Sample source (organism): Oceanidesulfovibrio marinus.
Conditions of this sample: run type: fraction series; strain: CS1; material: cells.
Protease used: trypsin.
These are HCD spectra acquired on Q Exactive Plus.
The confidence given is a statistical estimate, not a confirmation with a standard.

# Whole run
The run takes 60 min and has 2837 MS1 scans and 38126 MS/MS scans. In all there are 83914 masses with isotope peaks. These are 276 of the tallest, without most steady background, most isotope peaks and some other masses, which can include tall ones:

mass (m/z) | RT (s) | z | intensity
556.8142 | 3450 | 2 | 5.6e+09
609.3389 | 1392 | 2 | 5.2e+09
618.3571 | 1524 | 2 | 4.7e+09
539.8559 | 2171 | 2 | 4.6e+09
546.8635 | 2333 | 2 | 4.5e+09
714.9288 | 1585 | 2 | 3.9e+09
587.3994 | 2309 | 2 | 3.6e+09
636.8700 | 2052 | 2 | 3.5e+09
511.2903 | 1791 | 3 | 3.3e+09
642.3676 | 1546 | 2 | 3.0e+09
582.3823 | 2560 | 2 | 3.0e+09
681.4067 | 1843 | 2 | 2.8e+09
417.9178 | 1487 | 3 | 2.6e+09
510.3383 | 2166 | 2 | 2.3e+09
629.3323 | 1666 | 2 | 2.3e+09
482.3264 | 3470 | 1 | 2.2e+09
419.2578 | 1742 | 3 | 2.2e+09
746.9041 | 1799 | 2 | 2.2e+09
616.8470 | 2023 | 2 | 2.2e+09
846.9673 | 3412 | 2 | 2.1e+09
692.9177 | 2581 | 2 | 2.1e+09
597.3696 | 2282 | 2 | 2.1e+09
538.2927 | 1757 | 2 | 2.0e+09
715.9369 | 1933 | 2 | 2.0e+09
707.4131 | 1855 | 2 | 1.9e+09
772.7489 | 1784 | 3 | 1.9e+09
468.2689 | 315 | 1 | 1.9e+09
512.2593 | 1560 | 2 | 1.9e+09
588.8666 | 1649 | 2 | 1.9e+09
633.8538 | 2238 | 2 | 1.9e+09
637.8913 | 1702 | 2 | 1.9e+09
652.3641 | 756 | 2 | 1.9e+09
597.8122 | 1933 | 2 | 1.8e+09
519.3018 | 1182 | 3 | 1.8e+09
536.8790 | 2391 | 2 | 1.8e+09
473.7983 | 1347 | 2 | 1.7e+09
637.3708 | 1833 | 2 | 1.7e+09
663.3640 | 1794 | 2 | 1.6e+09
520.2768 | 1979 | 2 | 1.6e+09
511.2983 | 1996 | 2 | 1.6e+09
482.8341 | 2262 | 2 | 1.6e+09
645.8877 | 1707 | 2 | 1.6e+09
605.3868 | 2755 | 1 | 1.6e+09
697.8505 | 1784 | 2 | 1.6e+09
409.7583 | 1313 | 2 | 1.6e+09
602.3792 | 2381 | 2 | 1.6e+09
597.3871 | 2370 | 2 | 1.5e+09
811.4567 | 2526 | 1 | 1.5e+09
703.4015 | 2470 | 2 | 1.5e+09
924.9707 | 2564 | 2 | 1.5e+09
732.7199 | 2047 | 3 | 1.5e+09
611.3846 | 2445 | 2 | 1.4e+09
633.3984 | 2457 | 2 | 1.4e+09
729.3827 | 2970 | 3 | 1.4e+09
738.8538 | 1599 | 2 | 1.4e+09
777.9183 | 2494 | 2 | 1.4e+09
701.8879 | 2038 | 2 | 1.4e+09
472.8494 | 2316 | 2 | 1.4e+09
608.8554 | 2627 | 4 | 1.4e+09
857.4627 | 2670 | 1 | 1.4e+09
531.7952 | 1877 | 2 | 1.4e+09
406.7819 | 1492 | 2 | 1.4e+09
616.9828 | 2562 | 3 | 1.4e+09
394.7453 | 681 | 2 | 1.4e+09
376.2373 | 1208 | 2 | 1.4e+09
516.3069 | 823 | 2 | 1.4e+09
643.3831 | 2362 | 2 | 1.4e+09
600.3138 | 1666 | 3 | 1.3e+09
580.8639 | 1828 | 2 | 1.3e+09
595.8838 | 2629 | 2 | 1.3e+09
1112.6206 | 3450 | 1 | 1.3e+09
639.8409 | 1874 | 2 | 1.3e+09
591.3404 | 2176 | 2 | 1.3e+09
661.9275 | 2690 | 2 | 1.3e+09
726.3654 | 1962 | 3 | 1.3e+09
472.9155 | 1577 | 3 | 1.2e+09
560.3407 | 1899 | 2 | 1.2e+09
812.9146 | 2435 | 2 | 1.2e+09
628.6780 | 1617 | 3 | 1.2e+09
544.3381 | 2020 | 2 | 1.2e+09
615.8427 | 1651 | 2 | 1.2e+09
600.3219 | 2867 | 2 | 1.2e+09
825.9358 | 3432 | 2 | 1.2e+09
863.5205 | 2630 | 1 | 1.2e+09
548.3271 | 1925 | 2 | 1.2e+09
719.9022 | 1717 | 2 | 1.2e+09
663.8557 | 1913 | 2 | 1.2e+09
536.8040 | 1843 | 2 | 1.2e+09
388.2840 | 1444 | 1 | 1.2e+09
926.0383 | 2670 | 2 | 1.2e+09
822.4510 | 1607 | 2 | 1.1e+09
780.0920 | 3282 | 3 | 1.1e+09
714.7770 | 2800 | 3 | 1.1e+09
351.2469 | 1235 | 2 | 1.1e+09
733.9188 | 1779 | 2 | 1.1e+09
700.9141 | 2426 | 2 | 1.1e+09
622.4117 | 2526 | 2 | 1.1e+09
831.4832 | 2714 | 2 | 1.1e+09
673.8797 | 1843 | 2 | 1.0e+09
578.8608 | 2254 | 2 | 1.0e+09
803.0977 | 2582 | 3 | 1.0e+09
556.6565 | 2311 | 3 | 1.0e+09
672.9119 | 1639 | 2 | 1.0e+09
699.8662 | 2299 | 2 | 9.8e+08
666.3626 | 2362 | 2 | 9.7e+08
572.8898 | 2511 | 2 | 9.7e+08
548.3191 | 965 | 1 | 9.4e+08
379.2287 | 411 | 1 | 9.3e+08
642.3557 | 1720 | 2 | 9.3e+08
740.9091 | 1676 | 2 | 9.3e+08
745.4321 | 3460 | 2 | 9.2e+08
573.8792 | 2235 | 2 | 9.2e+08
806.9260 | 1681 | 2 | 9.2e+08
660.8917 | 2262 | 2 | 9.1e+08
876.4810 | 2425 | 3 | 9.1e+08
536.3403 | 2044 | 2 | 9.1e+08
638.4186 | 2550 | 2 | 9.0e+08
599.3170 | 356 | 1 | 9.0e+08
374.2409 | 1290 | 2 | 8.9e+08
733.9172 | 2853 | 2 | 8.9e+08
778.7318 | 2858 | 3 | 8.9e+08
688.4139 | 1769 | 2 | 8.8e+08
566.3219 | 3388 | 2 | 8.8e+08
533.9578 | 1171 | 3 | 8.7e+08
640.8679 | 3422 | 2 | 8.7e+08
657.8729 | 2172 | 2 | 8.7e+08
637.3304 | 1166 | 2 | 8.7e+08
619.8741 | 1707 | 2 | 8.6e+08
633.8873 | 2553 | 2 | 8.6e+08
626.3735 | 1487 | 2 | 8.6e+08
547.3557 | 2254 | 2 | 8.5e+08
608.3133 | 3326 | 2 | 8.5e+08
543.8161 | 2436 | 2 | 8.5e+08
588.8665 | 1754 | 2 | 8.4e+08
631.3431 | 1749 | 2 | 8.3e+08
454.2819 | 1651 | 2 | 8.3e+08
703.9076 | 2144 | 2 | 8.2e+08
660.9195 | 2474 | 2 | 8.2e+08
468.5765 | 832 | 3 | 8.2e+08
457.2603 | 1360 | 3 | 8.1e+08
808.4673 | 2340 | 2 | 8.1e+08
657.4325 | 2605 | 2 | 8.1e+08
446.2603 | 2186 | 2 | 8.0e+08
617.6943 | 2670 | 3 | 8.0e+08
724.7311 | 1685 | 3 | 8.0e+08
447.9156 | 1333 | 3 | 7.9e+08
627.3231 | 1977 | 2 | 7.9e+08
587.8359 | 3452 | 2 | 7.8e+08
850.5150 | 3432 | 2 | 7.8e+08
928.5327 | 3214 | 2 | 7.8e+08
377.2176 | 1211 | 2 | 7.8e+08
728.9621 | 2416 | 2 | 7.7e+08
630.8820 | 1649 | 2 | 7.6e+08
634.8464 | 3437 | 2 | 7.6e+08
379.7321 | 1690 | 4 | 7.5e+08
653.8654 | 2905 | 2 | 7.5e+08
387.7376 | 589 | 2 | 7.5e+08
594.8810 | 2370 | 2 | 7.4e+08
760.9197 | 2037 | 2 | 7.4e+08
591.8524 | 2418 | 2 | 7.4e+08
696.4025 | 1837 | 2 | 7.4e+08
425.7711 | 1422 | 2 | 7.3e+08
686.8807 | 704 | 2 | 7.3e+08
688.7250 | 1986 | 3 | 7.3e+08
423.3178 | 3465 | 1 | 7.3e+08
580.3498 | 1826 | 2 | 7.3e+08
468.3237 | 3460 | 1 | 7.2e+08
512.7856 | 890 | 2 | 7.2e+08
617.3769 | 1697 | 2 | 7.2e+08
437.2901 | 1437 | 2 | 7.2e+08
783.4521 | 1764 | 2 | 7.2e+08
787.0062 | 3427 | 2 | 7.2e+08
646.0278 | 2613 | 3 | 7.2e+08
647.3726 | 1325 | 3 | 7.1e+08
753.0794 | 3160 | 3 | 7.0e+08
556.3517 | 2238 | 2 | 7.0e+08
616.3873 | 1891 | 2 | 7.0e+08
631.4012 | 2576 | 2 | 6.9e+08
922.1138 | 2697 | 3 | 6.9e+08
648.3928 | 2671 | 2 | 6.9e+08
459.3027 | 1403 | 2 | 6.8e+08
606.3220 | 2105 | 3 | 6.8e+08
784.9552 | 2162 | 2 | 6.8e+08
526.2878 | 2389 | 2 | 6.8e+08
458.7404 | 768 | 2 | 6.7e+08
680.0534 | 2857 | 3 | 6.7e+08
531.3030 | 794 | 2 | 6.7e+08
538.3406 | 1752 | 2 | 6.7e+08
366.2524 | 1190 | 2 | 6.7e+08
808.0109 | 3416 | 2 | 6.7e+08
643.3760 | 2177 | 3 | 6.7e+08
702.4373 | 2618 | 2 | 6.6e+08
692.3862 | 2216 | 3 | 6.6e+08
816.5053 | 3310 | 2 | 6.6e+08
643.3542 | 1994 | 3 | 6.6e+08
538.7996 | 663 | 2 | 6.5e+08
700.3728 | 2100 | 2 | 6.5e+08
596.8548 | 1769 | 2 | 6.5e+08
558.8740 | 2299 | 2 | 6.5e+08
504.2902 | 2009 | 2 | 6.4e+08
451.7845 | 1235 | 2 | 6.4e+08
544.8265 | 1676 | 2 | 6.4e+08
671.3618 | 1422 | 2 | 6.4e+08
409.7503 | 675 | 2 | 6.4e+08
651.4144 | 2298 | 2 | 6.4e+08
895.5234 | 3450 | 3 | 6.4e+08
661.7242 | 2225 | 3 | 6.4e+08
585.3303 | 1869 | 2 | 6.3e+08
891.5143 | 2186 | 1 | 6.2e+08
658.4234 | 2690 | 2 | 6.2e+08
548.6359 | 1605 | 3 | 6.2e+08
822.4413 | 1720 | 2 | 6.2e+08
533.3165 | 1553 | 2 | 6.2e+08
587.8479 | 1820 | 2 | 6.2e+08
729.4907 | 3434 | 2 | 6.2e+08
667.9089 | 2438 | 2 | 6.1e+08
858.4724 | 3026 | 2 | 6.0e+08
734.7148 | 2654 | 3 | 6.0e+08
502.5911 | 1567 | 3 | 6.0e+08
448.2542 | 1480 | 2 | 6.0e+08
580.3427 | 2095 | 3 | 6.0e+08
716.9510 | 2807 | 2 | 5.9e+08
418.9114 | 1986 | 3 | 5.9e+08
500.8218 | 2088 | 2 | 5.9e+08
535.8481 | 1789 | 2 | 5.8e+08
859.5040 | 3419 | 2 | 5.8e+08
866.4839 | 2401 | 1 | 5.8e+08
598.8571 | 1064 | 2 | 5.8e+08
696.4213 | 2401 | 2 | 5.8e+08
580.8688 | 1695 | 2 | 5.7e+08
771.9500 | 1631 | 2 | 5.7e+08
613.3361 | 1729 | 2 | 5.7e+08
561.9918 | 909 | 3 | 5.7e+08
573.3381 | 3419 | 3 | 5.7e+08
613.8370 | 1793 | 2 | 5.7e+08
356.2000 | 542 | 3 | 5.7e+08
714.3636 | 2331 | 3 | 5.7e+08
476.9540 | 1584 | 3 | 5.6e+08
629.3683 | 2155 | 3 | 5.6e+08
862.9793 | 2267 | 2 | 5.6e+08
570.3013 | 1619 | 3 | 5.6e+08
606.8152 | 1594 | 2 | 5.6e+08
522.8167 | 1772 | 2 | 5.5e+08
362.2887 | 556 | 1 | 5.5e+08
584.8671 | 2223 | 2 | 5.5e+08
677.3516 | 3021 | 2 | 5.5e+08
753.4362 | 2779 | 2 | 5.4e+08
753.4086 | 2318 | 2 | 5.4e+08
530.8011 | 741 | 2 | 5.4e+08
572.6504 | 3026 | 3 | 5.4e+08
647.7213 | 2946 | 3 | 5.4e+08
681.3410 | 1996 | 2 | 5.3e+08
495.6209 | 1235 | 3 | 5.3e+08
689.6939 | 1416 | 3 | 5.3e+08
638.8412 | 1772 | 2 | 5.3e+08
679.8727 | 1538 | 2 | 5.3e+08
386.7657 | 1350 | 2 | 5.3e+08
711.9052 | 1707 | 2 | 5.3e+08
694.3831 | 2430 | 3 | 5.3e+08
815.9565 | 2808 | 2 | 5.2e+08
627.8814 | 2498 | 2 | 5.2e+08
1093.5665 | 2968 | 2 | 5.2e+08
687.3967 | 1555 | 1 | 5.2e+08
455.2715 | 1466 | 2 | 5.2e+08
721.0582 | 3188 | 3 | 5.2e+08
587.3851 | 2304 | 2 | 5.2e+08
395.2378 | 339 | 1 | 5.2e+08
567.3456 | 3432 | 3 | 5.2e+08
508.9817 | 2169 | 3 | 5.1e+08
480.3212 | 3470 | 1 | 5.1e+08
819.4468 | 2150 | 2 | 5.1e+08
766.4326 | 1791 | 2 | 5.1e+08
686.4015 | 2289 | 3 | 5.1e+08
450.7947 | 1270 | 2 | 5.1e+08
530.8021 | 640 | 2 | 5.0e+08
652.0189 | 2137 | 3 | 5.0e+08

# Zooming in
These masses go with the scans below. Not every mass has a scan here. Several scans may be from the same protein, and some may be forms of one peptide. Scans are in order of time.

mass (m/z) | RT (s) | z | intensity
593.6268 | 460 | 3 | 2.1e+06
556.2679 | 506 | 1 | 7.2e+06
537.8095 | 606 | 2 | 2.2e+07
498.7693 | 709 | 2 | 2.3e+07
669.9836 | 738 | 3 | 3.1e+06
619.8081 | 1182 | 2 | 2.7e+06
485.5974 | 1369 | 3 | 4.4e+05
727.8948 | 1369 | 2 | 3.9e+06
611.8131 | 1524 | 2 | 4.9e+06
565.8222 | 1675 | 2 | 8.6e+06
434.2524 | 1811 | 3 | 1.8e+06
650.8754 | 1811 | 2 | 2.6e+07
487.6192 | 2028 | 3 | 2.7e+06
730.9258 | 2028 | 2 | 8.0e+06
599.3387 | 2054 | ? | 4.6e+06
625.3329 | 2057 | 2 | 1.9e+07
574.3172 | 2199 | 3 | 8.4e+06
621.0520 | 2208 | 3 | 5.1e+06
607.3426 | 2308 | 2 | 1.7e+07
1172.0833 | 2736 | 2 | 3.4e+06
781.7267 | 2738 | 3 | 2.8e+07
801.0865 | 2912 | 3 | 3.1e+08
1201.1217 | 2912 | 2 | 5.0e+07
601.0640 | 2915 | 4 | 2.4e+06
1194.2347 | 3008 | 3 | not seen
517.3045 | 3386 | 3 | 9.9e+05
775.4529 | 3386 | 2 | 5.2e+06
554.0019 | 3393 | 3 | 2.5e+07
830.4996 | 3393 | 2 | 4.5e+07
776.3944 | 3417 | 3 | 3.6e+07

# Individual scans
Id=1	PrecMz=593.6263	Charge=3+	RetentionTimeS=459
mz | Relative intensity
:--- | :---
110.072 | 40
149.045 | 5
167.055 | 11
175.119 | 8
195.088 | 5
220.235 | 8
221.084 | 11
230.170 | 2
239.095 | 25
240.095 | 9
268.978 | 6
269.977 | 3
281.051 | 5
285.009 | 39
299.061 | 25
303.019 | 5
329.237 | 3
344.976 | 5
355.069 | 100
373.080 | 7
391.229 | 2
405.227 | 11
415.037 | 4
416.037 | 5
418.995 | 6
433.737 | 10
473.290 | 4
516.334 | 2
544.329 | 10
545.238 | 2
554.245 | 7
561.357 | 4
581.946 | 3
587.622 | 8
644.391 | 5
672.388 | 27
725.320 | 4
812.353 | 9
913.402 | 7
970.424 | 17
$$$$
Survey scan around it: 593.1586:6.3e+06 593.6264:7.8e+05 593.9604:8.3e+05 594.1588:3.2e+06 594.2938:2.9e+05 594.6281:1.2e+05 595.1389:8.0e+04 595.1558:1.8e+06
Best match: [+229.1629]-VSGAQHGTSGNSYER
Confidence in the match: 0.99
Also possible: none in contention
Protein: Class II fructose-bisphosphate aldolase (E8L03_19360, A0ABX6NJV8)
Ions assigned: 110.072 [H immonium] | 175.119 [y1] | 230.170 [intact tag] | 329.237 [b1] | 405.227 [b6^2] | 433.737 [b7^2] | 473.290 [b3] | 516.334 [a4] | 544.329 [b4] | 545.238 [y10-H2O^2] | 554.245 [y10^2] | 587.622 [precursor-H2O^3] | 644.391 [a5] | 672.388 [b5] | 725.320 [y6] | 812.353 [y7] | 913.402 [y8] | 970.424 [y9]

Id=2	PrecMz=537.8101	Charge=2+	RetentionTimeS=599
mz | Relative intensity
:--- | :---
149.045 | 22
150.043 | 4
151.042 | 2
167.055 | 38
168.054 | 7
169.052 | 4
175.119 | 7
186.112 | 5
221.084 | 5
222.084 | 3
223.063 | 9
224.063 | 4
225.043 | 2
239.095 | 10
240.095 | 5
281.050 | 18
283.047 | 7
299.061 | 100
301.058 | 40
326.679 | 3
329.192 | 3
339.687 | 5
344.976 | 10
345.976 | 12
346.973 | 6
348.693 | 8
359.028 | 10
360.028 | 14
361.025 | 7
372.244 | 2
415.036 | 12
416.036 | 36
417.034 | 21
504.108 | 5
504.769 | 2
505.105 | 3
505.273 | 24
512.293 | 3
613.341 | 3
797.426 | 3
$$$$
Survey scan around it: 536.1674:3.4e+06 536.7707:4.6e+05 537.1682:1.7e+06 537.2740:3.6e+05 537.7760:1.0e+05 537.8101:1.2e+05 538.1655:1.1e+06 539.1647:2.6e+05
Best match: [+229.1629]-QIAEQTR
Confidence in the match: 0.60
Also possible: something unlisted [0.40]
Protein: Class II fructose-bisphosphate aldolase (E8L03_19360, A0ABX6NJV8), if the peptide is right
Ions assigned: 175.119 [y1]

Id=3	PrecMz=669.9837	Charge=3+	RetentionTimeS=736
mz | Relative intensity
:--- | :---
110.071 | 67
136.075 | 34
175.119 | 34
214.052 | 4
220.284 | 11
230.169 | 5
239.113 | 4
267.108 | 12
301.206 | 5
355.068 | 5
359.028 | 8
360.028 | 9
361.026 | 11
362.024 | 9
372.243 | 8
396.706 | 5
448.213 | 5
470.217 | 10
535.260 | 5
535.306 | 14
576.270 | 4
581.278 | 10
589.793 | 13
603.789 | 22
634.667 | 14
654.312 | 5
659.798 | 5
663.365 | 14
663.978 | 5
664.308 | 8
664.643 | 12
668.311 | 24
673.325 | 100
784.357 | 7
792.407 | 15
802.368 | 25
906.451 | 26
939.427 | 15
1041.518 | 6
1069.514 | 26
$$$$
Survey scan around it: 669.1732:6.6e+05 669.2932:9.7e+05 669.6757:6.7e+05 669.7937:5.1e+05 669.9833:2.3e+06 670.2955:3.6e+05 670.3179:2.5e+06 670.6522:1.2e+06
Best match: [+229.1629]-AAYQENYHEPQASDR
Confidence in the match: 0.99
Also possible: none in contention
Protein: DUF4892 domain-containing protein (E8L03_16110, A0ABX6NL45)
Ions assigned: 110.071 [H immonium] | 136.075 [Y immonium] | 175.119 [y1] | 230.169 [intact tag] | 239.113 [int. HE-CO] | 267.108 [int. HE] | 301.206 [b1] | 372.243 [b2] | 448.213 [y4] | 470.217 [y8^2] | 535.306 [b3] | 576.270 [y5] | 603.789 [b8^2] | 659.798 [b9-NH3^2] | 663.365 [b4] | 663.978 [precursor-H2O^3] | 664.308 [precursor-NH3^3] | 664.643 [precursor-NH3^3+i] | 668.311 [b9^2] | 673.325 [y6] | 784.357 [y7-H2O] | 792.407 [b5] | 802.368 [y7] | 906.451 [b6] | 939.427 [y8] | 1041.518 [a7] | 1069.514 [b7]

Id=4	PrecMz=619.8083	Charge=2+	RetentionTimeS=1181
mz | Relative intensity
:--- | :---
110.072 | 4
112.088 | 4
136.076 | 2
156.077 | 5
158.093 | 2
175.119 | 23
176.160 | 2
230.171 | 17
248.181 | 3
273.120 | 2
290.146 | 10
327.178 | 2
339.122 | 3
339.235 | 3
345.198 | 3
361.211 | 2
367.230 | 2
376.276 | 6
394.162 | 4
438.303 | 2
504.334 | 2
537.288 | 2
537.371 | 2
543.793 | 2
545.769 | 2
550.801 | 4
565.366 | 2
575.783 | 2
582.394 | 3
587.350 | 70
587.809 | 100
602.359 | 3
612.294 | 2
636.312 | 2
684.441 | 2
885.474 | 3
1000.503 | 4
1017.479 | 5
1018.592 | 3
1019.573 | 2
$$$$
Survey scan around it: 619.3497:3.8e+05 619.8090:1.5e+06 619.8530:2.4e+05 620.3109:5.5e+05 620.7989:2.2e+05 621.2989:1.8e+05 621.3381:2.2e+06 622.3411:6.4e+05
Best match: [+229.1629]-MM[+15.9949]LQAEDR
Confidence in the match: 0.85
Also possible: something unlisted [0.15]
Protein: Amidohydrolase-related domain-containing protein (E8L03_11535, A0ABX6NGX8)
Ions assigned: 112.088 [R-NH3 immonium] | 158.093 [y1-NH3] | 175.119 [y1] | 230.171 [intact tag] | 273.120 [y2-NH3] | 290.146 [y2] | 361.211 [b1] | 587.809 [precursor-CH4SO^2] | 885.474 [b6-CH4SO] | 1000.503 [b7-CH4SO]

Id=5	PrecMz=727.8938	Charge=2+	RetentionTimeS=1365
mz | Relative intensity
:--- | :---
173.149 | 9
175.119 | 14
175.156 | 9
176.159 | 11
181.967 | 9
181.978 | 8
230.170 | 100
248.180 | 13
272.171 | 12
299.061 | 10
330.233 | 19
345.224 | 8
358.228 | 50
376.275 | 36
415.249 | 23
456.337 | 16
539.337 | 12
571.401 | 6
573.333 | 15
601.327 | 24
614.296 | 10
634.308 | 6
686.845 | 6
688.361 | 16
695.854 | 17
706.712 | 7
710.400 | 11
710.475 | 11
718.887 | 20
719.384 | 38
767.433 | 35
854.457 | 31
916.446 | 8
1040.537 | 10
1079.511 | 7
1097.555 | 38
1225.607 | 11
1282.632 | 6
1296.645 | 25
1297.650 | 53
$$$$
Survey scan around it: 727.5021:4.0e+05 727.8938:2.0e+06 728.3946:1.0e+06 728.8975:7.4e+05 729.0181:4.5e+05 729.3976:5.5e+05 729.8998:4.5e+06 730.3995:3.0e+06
Best match: [+229.1629]-QGWSGGNYK[+229.1629]
Confidence in the match: 0.99
Also possible: none in contention
Protein: Class II fructose-bisphosphate aldolase (E8L03_19360, A0ABX6NJV8)
Ions assigned: 230.170 [intact tag] | 330.233 [a1] | 358.228 [b1] | 376.275 [y1] | 415.249 [b2] | 539.337 [y2] | 573.333 [a3] | 601.327 [b3] | 688.361 [b4] | 710.400 [y4] | 718.887 [precursor-H2O^2] | 719.384 [precursor-NH3^2] | 854.457 [y6] | 916.446 [b7] | 1040.537 [y7] | 1079.511 [b8] | 1097.555 [y8]

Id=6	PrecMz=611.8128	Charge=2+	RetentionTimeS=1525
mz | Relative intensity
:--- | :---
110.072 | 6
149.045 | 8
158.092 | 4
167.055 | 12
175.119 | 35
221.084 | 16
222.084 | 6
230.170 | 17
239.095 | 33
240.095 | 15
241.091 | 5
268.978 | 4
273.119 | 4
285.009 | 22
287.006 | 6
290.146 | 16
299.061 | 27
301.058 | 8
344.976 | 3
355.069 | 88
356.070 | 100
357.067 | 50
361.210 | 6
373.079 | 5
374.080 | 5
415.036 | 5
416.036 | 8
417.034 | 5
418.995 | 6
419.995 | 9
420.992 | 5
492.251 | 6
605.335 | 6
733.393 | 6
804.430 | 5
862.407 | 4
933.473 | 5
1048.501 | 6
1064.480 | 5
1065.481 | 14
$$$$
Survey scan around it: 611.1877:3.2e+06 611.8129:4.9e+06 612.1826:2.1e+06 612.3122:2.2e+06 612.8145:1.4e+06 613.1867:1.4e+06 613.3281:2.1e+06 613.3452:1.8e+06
Compared with scan 4, this peptide measures about 15.99 Da lighter. The peaks in common include that scan's b1, y1 and y2.
Best match: [+229.1629]-MMLQAEDR
Confidence in the match: 0.99
Also possible: none in contention
Protein: Amidohydrolase-related domain-containing protein (E8L03_11535, A0ABX6NGX8)
Ions assigned: 158.092 [y1-NH3] | 175.119 [y1] | 230.170 [intact tag] | 273.119 [y2-NH3] | 290.146 [y2] | 361.210 [b1] | 492.251 [b2] | 605.335 [b3] | 733.393 [b4] | 804.430 [b5] | 862.407 [y7] | 933.473 [b6] | 1048.501 [b7]

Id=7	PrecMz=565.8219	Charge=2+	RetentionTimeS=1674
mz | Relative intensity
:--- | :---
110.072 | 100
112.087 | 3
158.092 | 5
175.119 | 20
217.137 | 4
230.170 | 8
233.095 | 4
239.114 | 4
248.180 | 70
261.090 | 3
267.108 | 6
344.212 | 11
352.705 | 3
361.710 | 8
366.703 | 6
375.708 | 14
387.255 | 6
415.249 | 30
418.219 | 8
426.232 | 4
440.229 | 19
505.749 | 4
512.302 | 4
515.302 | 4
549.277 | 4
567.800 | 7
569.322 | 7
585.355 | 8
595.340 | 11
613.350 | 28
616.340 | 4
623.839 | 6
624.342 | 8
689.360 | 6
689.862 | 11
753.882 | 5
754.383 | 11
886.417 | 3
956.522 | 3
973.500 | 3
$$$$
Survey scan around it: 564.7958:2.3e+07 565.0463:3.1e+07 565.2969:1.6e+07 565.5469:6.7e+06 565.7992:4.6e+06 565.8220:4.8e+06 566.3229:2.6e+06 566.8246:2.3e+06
Best match: [+229.1629]-GIDNVLDR
Confidence in the match: 0.90
Also possible: none in contention
Protein: Amidohydrolase-related domain-containing protein (E8L03_11535, A0ABX6NGX8)
Ions assigned: 112.087 [R-NH3 immonium] | 158.092 [y1-NH3] | 175.119 [y1] | 230.170 [intact tag] | 515.302 [b3] | 616.340 [y5] | 956.522 [b7]

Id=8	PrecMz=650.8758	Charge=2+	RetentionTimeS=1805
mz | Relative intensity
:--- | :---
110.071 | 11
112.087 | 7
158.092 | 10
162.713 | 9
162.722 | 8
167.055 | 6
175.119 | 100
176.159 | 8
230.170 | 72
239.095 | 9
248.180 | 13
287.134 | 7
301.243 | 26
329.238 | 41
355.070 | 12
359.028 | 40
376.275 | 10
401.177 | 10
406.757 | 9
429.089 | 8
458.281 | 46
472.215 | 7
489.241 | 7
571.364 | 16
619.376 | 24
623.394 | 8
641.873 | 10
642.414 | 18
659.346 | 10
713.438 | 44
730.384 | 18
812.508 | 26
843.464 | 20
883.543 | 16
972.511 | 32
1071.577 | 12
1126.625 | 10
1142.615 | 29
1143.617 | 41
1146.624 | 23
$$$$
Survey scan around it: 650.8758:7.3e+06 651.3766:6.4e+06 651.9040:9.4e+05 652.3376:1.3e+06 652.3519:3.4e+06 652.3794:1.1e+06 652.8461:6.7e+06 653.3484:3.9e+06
Best match: [+229.1629]-VELAAVANER
Confidence in the match: 0.99
Also possible: none in contention
Protein: Heme ABC exporter ATP-binding protein CcmA (ccmA, A0A6P1ZIJ3)
Ions assigned: 112.087 [R-NH3 immonium] | 158.092 [y1-NH3] | 175.119 [y1] | 230.170 [intact tag] | 287.134 [y2-NH3] | 301.243 [a1] | 329.238 [b1] | 401.177 [y3-NH3] | 458.281 [b2] | 472.215 [y4-NH3] | 489.241 [y4] | 571.364 [b3] | 641.873 [precursor-H2O^2] | 659.346 [y6] | 713.438 [b5] | 730.384 [y7] | 812.508 [b6] | 843.464 [y8] | 883.543 [b7] | 972.511 [y9] | 1126.625 [b9]

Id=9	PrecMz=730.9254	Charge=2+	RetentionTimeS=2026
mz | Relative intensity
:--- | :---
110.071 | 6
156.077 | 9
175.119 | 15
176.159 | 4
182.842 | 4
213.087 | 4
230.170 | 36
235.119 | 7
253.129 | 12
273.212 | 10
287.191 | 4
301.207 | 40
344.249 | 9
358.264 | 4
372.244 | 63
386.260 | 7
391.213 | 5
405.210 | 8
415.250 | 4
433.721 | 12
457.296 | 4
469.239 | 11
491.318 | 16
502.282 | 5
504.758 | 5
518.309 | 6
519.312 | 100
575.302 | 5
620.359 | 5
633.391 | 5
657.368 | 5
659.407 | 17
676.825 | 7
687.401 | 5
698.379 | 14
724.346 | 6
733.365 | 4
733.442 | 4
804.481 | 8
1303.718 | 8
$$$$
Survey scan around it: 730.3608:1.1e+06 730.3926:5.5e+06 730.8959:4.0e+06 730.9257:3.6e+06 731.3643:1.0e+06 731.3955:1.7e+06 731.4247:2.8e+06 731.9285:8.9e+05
Best match: [+229.1629]-GVAYLAPVATNR
Confidence in the match: 0.90
Also possible: none in contention
Protein: DUF4892 domain-containing protein (E8L03_16110, A0ABX6NL45)
Ions assigned: 175.119 [y1] | 230.170 [intact tag] | 287.191 [b1] | 358.264 [a2] | 386.260 [b2] | 457.296 [b3] | 620.359 [b4] | 657.368 [y6] | 733.442 [b5] | 804.481 [b6]

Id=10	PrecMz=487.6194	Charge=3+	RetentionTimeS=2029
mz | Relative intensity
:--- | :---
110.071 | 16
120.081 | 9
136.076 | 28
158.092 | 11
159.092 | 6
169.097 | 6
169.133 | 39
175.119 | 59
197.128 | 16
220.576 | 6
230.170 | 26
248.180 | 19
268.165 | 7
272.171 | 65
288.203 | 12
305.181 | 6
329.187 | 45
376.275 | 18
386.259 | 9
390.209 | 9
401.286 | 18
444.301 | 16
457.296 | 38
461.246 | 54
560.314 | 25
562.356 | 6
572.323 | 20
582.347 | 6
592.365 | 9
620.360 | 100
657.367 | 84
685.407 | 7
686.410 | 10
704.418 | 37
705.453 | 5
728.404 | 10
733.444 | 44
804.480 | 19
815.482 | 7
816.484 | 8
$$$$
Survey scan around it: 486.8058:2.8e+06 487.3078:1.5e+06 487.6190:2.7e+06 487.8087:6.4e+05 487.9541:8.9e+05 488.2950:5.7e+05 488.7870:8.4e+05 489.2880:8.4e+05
Same neutral mass as scan 9, at another charge and at about the same time. The peaks in common include that scan's b2, b3, b4, b5, b6, y1 and y6.
Best match: [+229.1629]-GVAYLAPVATNR
Confidence in the match: 0.99
Also possible: none in contention
Protein: DUF4892 domain-containing protein (E8L03_16110, A0ABX6NL45)
Ions assigned: 136.076 [Y immonium] | 158.092 [y1-NH3] | 169.097 [int. AP] | 169.133 [int. PV-CO] | 175.119 [y1] | 197.128 [int. PV] | 230.170 [intact tag] | 268.165 [int. APV] | 329.187 [y6^2] | 386.259 [b2] | 390.209 [y3] | 457.296 [b3] | 461.246 [y4] | 560.314 [y5] | 592.365 [a4] | 620.360 [b4] | 657.367 [y6] | 705.453 [a5] | 728.404 [y7] | 733.444 [b5] | 804.480 [b6]

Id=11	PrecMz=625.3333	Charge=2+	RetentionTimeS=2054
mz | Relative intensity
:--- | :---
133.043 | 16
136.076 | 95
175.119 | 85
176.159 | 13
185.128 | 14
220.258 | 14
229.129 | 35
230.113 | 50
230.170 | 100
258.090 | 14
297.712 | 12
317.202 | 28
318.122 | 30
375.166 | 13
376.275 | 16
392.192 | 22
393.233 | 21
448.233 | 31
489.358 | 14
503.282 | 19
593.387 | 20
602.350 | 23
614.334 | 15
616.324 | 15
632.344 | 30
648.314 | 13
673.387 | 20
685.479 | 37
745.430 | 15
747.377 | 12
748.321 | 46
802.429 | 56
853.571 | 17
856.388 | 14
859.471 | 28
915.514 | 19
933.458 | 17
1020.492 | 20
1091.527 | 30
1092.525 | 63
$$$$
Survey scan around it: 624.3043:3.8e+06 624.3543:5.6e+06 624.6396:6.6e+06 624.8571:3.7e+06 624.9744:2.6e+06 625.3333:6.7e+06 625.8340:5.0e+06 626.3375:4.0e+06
Best match: [+229.1629]-SWVAEIC[+57.0215]R
Confidence in the match: 0.99
Also possible: none in contention
Protein: Amidohydrolase-related domain-containing protein (E8L03_11535, A0ABX6NGX8)
Ions assigned: 133.043 [C(cam) immonium] | 175.119 [y1] | 230.170 [intact tag] | 317.202 [b1] | 318.122 [y2-NH3] | 448.233 [y3] | 503.282 [b2] | 602.350 [b3] | 616.324 [precursor-H2O^2] | 648.314 [y5] | 673.387 [b4] | 747.377 [y6] | 802.429 [b5] | 915.514 [b6] | 933.458 [y7]

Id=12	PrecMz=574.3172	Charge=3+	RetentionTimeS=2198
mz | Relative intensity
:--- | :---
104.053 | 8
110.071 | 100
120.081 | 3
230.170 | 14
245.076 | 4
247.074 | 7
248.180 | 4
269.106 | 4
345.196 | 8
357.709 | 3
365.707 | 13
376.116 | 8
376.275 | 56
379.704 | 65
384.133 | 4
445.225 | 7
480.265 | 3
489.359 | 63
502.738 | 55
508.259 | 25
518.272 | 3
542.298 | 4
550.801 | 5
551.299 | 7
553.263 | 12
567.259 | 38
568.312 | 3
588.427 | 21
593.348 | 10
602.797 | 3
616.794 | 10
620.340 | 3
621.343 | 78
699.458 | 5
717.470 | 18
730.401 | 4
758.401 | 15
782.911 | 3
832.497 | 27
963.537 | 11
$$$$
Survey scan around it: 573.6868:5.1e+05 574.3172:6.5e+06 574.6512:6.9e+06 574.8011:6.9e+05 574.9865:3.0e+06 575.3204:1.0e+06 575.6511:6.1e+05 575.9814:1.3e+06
Best match: [+229.1629]-DYIHMDEVIK[+229.1629]
Confidence in the match: 0.99
Also possible: none in contention
Protein: DUF2795 domain-containing protein (E8L03_10150, A0ABX6NGK8)
Ions assigned: 104.053 [M immonium] | 110.071 [H immonium] | 230.170 [intact tag] | 245.076 [int. DE] | 247.074 [int. MD] | 269.106 [int. HM] | 345.196 [b1] | 376.116 [int. MDE] | 376.275 [y1] | 379.704 [b4^2] | 384.133 [int. HMD] | 445.225 [b5^2] | 480.265 [a2] | 489.359 [y2] | 502.738 [b6^2] | 508.259 [b2] | 550.801 [y7^2] | 567.259 [b7^2] | 568.312 [precursor-H2O^3] | 588.427 [y3] | 593.348 [a3] | 616.794 [b8^2] | 621.343 [b3] | 699.458 [y4-H2O] | 717.470 [y4] | 758.401 [b4] | 832.497 [y5] | 963.537 [y6]

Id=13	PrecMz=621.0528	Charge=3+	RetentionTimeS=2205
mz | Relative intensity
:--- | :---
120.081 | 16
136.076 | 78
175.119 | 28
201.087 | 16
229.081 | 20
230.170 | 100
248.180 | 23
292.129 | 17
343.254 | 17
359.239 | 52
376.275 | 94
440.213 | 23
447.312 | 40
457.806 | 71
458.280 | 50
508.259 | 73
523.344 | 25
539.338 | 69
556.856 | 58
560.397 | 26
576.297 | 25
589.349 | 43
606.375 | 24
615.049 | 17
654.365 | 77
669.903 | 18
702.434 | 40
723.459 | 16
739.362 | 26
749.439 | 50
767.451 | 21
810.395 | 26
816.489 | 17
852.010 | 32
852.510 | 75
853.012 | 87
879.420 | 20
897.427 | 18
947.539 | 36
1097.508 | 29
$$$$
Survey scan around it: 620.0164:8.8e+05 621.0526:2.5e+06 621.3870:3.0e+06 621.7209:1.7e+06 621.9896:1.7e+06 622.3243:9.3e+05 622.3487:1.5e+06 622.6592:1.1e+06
Best match: [+229.1629]-LDVK[+229.1629]PTPEFK[+229.1629]
Confidence in the match: 0.99
Also possible: none in contention
Protein: Class II fructose-bisphosphate aldolase (E8L03_19360, A0ABX6NJV8)
Ions assigned: 120.081 [F immonium] | 230.170 [intact tag] | 343.254 [b1] | 376.275 [y1] | 457.806 [b4^2] | 458.280 [b2] | 523.344 [y2] | 539.338 [b3-H2O] | 556.856 [b6^2] | 615.049 [precursor-H2O^3] | 669.903 [b8^2] | 702.434 [y8^2] | 749.439 [y4] | 947.539 [y6]

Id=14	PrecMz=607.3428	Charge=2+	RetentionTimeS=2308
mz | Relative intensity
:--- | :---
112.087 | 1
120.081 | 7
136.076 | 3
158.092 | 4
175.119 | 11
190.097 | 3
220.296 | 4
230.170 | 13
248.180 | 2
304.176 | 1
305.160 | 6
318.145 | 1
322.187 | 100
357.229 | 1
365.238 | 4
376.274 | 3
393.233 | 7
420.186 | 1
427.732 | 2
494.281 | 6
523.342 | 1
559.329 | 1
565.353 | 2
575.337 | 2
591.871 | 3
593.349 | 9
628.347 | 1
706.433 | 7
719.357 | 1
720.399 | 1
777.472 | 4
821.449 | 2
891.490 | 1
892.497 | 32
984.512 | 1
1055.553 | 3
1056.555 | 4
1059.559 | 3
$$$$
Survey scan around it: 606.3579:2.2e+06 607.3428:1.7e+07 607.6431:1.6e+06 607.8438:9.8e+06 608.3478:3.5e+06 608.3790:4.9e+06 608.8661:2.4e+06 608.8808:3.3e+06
Best match: [+229.1629]-YTVIADFR
Confidence in the match: 0.99
Also possible: none in contention
Protein: Uncharacterized protein (E8L03_08200, A0ABX6NE75)
Ions assigned: 112.087 [R-NH3 immonium] | 120.081 [F immonium] | 136.076 [Y immonium] | 158.092 [y1-NH3] | 175.119 [y1] | 230.170 [intact tag] | 304.176 [y2-H2O] | 305.160 [y2-NH3] | 322.187 [y2] | 365.238 [a1] | 393.233 [b1] | 420.186 [y3-NH3] | 494.281 [b2] | 565.353 [a3] | 575.337 [b3-H2O] | 593.349 [b3] | 706.433 [b4] | 720.399 [y6] | 777.472 [b5] | 821.449 [y7] | 892.497 [b6]

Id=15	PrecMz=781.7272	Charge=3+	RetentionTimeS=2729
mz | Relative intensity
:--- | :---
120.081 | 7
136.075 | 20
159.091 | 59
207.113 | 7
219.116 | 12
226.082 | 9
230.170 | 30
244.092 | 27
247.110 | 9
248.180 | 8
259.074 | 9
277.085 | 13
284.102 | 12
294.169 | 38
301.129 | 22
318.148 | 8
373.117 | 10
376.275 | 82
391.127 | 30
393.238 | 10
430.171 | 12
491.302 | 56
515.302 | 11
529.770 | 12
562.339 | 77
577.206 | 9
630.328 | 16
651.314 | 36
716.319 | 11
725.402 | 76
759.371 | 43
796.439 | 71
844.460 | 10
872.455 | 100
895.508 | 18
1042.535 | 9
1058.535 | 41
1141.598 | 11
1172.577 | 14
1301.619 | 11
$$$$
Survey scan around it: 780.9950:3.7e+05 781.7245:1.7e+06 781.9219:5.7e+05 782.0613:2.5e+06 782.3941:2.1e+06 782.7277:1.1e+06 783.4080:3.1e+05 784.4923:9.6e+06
Best match: [+229.1629]-GLDDEIWNEM[+15.9949]VAYADK[+229.1629]
Confidence in the match: 0.99
Also possible: none in contention
Protein: Class II fructose-bisphosphate aldolase (E8L03_19360, A0ABX6NJV8)
Ions assigned: 136.075 [Y immonium] | 159.091 [W immonium] | 219.116 [int. M[+15.9949]V-CO] | 226.082 [int. NE-H2O] | 230.170 [intact tag] | 244.092 [int. NE] | 247.110 [int. M[+15.9949]V] | 259.074 [int. EM[+15.9949]-H2O] | 277.085 [int. EM[+15.9949]] | 301.129 [int. WN] | 318.148 [int. M[+15.9949]VA] | 373.117 [int. NEM[+15.9949]-H2O] | 376.275 [y1] | 391.127 [int. NEM[+15.9949]] | 430.171 [int. WNE] | 491.302 [y2] | 515.302 [b3] | 562.339 [y3] | 577.206 [int. WNEM[+15.9949]] | 630.328 [b4] | 725.402 [y4] | 759.371 [b5] | 796.439 [y5] | 844.460 [a6] | 872.455 [b6] | 895.508 [y6] | 1042.535 [y7] | 1058.535 [b7] | 1172.577 [b8] | 1301.619 [b9]

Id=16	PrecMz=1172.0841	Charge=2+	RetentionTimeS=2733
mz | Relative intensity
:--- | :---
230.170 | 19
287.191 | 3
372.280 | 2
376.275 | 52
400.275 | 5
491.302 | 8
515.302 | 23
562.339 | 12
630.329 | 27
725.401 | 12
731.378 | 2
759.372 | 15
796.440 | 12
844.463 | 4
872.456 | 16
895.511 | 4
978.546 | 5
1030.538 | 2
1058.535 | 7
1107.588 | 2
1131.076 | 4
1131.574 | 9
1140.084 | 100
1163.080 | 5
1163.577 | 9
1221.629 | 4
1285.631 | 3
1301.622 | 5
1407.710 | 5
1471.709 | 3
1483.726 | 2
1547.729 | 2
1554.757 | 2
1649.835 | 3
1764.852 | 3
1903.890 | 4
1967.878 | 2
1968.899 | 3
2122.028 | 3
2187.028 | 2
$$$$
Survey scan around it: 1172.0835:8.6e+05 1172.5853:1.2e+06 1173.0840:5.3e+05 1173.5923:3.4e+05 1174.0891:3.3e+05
Same neutral mass as scan 15, at another charge and at about the same time. Recurring here: scan 15's b7, b9, y1, y2, y3, y4, y5 and y6.
Best match: [+229.1629]-GLDDEIWNEM[+15.9949]VAYADK[+229.1629]
Confidence in the match: 0.99
Also possible: none in contention
Protein: Class II fructose-bisphosphate aldolase (E8L03_19360, A0ABX6NJV8)
Ions assigned: 230.170 [intact tag] | 287.191 [b1] | 372.280 [a2] | 376.275 [y1] | 400.275 [b2] | 491.302 [y2] | 515.302 [b3] | 562.339 [y3] | 630.329 [b4] | 725.401 [y4] | 731.378 [a5] | 759.372 [b5] | 796.440 [y5] | 844.463 [a6] | 872.456 [b6] | 895.511 [y6] | 978.546 [y7-CH4SO] | 1030.538 [a7] | 1058.535 [b7] | 1107.588 [y8-CH4SO] | 1140.084 [precursor-CH4SO^2] | 1163.080 [precursor-H2O^2] | 1163.577 [precursor-NH3^2] | 1221.629 [y9-CH4SO] | 1285.631 [y9] | 1301.622 [b9] | 1407.710 [y10-CH4SO] | 1471.709 [y10] | 1483.726 [b11-CH4SO] | 1547.729 [b11] | 1554.757 [b12-CH4SO] | 1649.835 [y12-CH4SO] | 1764.852 [y13-CH4SO] | 1903.890 [b15-CH4SO] | 1967.878 [b15]

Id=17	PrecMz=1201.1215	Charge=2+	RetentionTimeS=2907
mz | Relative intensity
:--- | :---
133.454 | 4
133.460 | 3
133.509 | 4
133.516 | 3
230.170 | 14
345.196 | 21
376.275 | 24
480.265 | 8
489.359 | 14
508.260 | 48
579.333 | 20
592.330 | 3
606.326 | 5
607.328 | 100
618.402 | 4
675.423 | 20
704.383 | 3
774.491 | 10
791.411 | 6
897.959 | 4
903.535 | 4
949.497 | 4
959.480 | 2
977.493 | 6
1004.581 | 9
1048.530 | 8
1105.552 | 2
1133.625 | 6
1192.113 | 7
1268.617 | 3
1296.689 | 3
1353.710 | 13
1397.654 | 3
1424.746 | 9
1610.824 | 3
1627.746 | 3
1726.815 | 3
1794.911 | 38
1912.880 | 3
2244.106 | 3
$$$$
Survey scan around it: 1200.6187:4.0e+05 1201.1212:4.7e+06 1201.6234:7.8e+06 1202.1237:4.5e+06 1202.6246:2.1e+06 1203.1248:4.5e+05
Best match: [+229.1629]-DYVPSWAGYETEVGEIK[+229.1629]
Confidence in the match: 0.99
Also possible: none in contention
Protein: Class II fructose-bisphosphate aldolase (E8L03_19360, A0ABX6NJV8)
Ions assigned: 230.170 [intact tag] | 345.196 [b1] | 376.275 [y1] | 480.265 [a2] | 489.359 [y2] | 508.260 [b2] | 579.333 [a3] | 607.328 [b3] | 618.402 [y3] | 675.423 [y4] | 704.383 [b4] | 774.491 [y5] | 791.411 [b5] | 897.959 [y14^2] | 903.535 [y6] | 949.497 [a6] | 959.480 [b6-H2O] | 977.493 [b6] | 1004.581 [y7] | 1048.530 [b7] | 1105.552 [b8] | 1133.625 [y8] | 1192.113 [precursor-H2O^2] | 1268.617 [b9] | 1296.689 [y9] | 1353.710 [y10] | 1397.654 [b10] | 1424.746 [y11] | 1610.824 [y12] | 1627.746 [b12] | 1726.815 [b13] | 1794.911 [y14] | 1912.880 [b15]

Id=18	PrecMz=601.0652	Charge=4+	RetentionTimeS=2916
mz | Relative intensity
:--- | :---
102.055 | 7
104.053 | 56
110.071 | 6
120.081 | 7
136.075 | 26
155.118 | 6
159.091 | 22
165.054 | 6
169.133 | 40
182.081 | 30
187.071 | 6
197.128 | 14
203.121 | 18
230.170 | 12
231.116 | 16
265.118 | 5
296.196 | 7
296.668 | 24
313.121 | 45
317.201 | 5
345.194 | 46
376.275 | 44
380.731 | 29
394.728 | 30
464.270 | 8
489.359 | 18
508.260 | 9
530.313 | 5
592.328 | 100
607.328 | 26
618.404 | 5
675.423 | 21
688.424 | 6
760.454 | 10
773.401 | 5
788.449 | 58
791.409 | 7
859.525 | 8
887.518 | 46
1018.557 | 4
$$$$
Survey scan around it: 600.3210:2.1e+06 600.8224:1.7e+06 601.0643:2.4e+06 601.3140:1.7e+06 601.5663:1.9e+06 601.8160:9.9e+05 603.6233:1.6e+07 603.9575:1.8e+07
Same neutral mass as scan 17, at another charge and at about the same time. Shared peaks include scan 17's b1, b2, b3, b5, y1, y2, y3 and y4.
Best match: [+229.1629]-DYVPSWAGYETEVGEIK[+229.1629]
Confidence in the match: 0.99
Also possible: none in contention
Protein: Class II fructose-bisphosphate aldolase (E8L03_19360, A0ABX6NJV8)
Ions assigned: 102.055 [E immonium] | 136.075 [Y immonium] | 159.091 [W immonium] | 230.170 [intact tag] | 317.201 [a1] | 345.194 [b1] | 376.275 [y1] | 489.359 [y2] | 508.260 [b2] | 607.328 [b3] | 618.404 [y3] | 675.423 [y4] | 773.401 [b5-H2O] | 791.409 [b5]

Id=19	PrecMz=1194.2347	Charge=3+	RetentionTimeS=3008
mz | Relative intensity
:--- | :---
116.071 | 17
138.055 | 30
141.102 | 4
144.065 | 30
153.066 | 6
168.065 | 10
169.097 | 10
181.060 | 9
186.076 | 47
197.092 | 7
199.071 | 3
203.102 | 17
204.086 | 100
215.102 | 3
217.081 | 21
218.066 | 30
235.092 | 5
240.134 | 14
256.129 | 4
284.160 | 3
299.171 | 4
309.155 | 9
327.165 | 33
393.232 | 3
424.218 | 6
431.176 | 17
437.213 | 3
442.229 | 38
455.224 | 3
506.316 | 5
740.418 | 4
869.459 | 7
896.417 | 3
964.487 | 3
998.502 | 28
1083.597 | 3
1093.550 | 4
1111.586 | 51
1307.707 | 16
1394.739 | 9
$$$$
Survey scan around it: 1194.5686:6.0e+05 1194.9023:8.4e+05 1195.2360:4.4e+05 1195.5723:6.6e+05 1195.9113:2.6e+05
Best match: unknown

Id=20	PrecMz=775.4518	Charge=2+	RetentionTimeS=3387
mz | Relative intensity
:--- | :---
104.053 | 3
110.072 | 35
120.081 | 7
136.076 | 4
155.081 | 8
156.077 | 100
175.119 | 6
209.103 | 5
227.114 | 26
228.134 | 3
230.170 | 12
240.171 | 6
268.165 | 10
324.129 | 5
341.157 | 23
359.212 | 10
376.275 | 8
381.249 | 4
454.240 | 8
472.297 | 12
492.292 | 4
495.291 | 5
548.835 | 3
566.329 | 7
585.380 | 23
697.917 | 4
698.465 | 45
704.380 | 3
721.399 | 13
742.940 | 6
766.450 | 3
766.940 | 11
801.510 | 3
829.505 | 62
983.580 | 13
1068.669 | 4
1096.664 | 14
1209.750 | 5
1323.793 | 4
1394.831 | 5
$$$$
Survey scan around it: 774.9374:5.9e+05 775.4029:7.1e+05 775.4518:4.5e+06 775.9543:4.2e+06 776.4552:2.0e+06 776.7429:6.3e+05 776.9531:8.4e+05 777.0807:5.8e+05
Best match: [+229.1629]-ELLLMPGLINAH
Confidence in the match: 0.99
Also possible: none in contention
Protein: 5-methylthioadenosine/S-adenosylhomocysteine deaminase (mtaD, A0ABX6NE26)
Ions assigned: 104.053 [M immonium] | 110.072 [H immonium] | 155.081 [int. PG] | 156.077 [y1] | 209.103 [y2-H2O] | 227.114 [y2] | 228.134 [int. IN] | 230.170 [intact tag] | 268.165 [int. PGL] | 324.129 [y3-NH3] | 341.157 [y3] | 359.212 [b1] | 381.249 [int. PGLI] | 454.240 [y4] | 472.297 [b2] | 495.291 [int. PGLIN] | 566.329 [int. PGLINA] | 585.380 [b3] | 698.465 [b4] | 721.399 [y7] | 766.450 [precursor-H2O^2] | 766.940 [precursor-NH3^2] | 801.510 [a5] | 829.505 [b5] | 983.580 [b7] | 1068.669 [a8] | 1096.664 [b8] | 1209.750 [b9] | 1323.793 [b10] | 1394.831 [b11]

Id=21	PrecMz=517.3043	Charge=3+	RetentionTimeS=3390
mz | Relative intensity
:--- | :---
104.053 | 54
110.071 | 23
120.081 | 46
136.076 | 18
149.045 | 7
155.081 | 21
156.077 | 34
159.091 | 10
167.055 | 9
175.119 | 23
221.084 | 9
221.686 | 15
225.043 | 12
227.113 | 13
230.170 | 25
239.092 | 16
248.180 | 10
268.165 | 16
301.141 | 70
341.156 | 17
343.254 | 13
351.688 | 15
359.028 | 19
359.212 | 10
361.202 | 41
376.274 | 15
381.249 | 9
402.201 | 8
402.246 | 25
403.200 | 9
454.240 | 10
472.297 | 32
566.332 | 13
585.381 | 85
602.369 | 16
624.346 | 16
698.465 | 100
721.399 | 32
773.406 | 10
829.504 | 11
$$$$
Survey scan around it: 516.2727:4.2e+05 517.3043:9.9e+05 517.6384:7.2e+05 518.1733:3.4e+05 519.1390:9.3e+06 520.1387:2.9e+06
The same neutral mass as scan 20, at another charge and at about the same time. Shared peaks include scan 20's b3, b4, b5, y1, y2, y3, y4 and y7.
Best match: [+229.1629]-ELLLMPGLINAH
Confidence in the match: 0.99
Also possible: none in contention
Protein: 5-methylthioadenosine/S-adenosylhomocysteine deaminase (mtaD, A0ABX6NE26)
Ions assigned: 104.053 [M immonium] | 110.071 [H immonium] | 155.081 [int. PG] | 156.077 [y1] | 227.113 [y2] | 230.170 [intact tag] | 268.165 [int. PGL] | 341.156 [y3] | 359.212 [b1] | 361.202 [y7^2] | 381.249 [int. PGLI] | 454.240 [y4] | 472.297 [b2] | 566.332 [int. PGLINA] | 585.381 [b3] | 624.346 [y6] | 698.465 [b4] | 721.399 [y7] | 829.504 [b5]

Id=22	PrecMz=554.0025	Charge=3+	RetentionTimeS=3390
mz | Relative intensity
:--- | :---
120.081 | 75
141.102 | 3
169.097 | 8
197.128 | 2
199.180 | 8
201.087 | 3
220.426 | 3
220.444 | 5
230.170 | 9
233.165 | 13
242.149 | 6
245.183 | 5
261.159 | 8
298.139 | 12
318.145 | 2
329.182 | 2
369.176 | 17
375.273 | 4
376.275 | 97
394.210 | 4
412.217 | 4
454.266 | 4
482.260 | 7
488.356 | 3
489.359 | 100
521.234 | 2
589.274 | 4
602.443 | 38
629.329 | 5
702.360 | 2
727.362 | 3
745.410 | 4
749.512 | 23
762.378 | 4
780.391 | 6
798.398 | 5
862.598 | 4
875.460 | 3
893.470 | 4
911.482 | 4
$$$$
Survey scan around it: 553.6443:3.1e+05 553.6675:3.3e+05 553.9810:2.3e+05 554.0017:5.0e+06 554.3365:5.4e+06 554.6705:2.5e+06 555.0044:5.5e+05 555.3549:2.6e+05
Best match: AGLSTPAEALFLIK[+229.1629]
Confidence in the match: 0.99
Also possible: none in contention
Protein: Class II fructose-bisphosphate aldolase (E8L03_19360, A0ABX6NJV8)
Ions assigned: 120.081 [F immonium] | 141.102 [int. PA-CO] | 169.097 [int. PA] | 201.087 [int. AE] | 230.170 [intact tag] | 233.165 [int. LF-CO] | 242.149 [b3] | 245.183 [y2^2] | 261.159 [int. LF] | 298.139 [int. PAE] | 329.182 [b4] | 369.176 [int. PAEA] | 376.275 [y1] | 412.217 [b5-H2O] | 482.260 [int. PAEAL] | 489.359 [y2] | 602.443 [y3] | 629.329 [int. PAEALF] | 727.362 [b8] | 749.512 [y4] | 780.391 [b9-H2O] | 798.398 [b9] | 862.598 [y5] | 893.470 [b10-H2O] | 911.482 [b10]

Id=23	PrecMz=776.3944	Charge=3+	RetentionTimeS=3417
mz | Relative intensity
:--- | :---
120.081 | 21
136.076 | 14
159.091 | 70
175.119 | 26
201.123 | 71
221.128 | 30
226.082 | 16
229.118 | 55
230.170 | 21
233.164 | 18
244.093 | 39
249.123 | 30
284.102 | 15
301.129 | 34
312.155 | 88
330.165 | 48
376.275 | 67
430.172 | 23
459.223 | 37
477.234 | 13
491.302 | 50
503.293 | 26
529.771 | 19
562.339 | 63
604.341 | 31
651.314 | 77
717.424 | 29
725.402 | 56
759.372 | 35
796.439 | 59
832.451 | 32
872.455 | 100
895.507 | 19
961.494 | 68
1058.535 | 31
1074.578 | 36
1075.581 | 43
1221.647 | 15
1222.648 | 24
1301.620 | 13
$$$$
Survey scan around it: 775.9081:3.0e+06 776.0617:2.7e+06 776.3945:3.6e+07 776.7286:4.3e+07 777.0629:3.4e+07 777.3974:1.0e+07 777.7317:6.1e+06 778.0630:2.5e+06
Compared with scan 16, this peptide measures about 15.99 Da lighter. Shared peaks include that scan's b7, b9, y1, y2, y3, y4, y5 and y6.
Best match: [+229.1629]-GLDDEIWNEMVAYADK[+229.1629]
Confidence in the match: 0.99
Also possible: none in contention
Protein: Class II fructose-bisphosphate aldolase (E8L03_19360, A0ABX6NJV8)
Ions assigned: 136.076 [Y immonium] | 159.091 [W immonium] | 230.170 [intact tag] | 376.275 [y1] | 430.172 [int. WNE] | 491.302 [y2] | 562.339 [y3] | 725.402 [y4] | 759.372 [b5] | 796.439 [y5] | 872.455 [b6] | 895.507 [y6] | 1058.535 [b7] | 1301.620 [b9]

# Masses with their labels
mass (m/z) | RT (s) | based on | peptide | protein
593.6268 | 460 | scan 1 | [+229.1629]-VSGAQHGTSGNSYER | Class II fructose-bisphosphate aldolase (A0ABX6NJV8)
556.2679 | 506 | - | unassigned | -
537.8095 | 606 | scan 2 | [+229.1629]-QIAEQTR (uncertain) | Class II fructose-bisphosphate aldolase (A0ABX6NJV8), if the peptide is right
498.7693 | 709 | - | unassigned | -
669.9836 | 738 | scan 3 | [+229.1629]-AAYQENYHEPQASDR | DUF4892 domain-containing protein (A0ABX6NL45)
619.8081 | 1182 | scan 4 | [+229.1629]-MM[+15.9949]LQAEDR | Amidohydrolase-related domain-containing protein (A0ABX6NGX8)
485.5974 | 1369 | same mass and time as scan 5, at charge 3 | [+229.1629]-QGWSGGNYK[+229.1629] | Class II fructose-bisphosphate aldolase (A0ABX6NJV8)
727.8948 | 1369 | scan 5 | [+229.1629]-QGWSGGNYK[+229.1629] | Class II fructose-bisphosphate aldolase (A0ABX6NJV8)
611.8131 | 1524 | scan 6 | [+229.1629]-MMLQAEDR | Amidohydrolase-related domain-containing protein (A0ABX6NGX8)
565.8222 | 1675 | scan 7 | [+229.1629]-GIDNVLDR | Amidohydrolase-related domain-containing protein (A0ABX6NGX8)
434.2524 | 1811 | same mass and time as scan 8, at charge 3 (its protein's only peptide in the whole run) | [+229.1629]-VELAAVANER | ccmA (rests on one peptide)
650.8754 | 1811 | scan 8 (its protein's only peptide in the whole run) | [+229.1629]-VELAAVANER | ccmA (rests on one peptide)
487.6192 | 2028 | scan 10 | [+229.1629]-GVAYLAPVATNR | DUF4892 domain-containing protein (A0ABX6NL45)
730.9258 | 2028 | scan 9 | [+229.1629]-GVAYLAPVATNR | DUF4892 domain-containing protein (A0ABX6NL45)
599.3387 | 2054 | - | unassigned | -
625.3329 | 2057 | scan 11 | [+229.1629]-SWVAEIC[+57.0215]R | Amidohydrolase-related domain-containing protein (A0ABX6NGX8)
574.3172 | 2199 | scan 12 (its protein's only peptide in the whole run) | [+229.1629]-DYIHMDEVIK[+229.1629] | DUF2795 domain-containing protein (A0ABX6NGK8) (rests on one peptide)
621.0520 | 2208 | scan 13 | [+229.1629]-LDVK[+229.1629]PTPEFK[+229.1629] | Class II fructose-bisphosphate aldolase (A0ABX6NJV8)
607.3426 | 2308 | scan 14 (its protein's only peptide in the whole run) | [+229.1629]-YTVIADFR | Uncharacterized protein (A0ABX6NE75) (rests on one peptide)
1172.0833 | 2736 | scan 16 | [+229.1629]-GLDDEIWNEM[+15.9949]VAYADK[+229.1629] | Class II fructose-bisphosphate aldolase (A0ABX6NJV8)
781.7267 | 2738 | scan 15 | [+229.1629]-GLDDEIWNEM[+15.9949]VAYADK[+229.1629] | Class II fructose-bisphosphate aldolase (A0ABX6NJV8)
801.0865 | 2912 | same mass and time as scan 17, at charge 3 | [+229.1629]-DYVPSWAGYETEVGEIK[+229.1629] | Class II fructose-bisphosphate aldolase (A0ABX6NJV8)
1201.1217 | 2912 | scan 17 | [+229.1629]-DYVPSWAGYETEVGEIK[+229.1629] | Class II fructose-bisphosphate aldolase (A0ABX6NJV8)
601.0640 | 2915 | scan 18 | [+229.1629]-DYVPSWAGYETEVGEIK[+229.1629] | Class II fructose-bisphosphate aldolase (A0ABX6NJV8)
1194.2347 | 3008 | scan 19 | unassigned | -
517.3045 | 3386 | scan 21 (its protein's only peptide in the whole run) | [+229.1629]-ELLLMPGLINAH | mtaD (rests on one peptide)
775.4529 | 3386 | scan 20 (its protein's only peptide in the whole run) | [+229.1629]-ELLLMPGLINAH | mtaD (rests on one peptide)
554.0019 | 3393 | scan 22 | AGLSTPAEALFLIK[+229.1629] | Class II fructose-bisphosphate aldolase (A0ABX6NJV8)
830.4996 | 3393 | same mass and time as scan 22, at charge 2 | AGLSTPAEALFLIK[+229.1629] | Class II fructose-bisphosphate aldolase (A0ABX6NJV8)
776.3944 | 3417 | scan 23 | [+229.1629]-GLDDEIWNEMVAYADK[+229.1629] | Class II fructose-bisphosphate aldolase (A0ABX6NJV8)

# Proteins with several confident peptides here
- Scans 1, 5, 13, 15, 16, 17, 18, 22 and 23: 6 peptides of Class II fructose-bisphosphate aldolase (E8L03_19360, A0ABX6NJV8). These scans cover residues 4-13, 171-187, 190-203, 249-263 and 312-336 of its 431 residues. Scan 2 may belong here too.
- Scans 3, 9 and 10: 2 peptides of DUF4892 domain-containing protein (E8L03_16110, A0ABX6NL45). These scans cover residues 176-190 and 307-318 of its 334 residues.
- Scans 4, 6, 7 and 11: 3 peptides of Amidohydrolase-related domain-containing protein (E8L03_11535, A0ABX6NGX8). These scans cover residues 93-100, 225-232 and 295-302 of its 345 residues.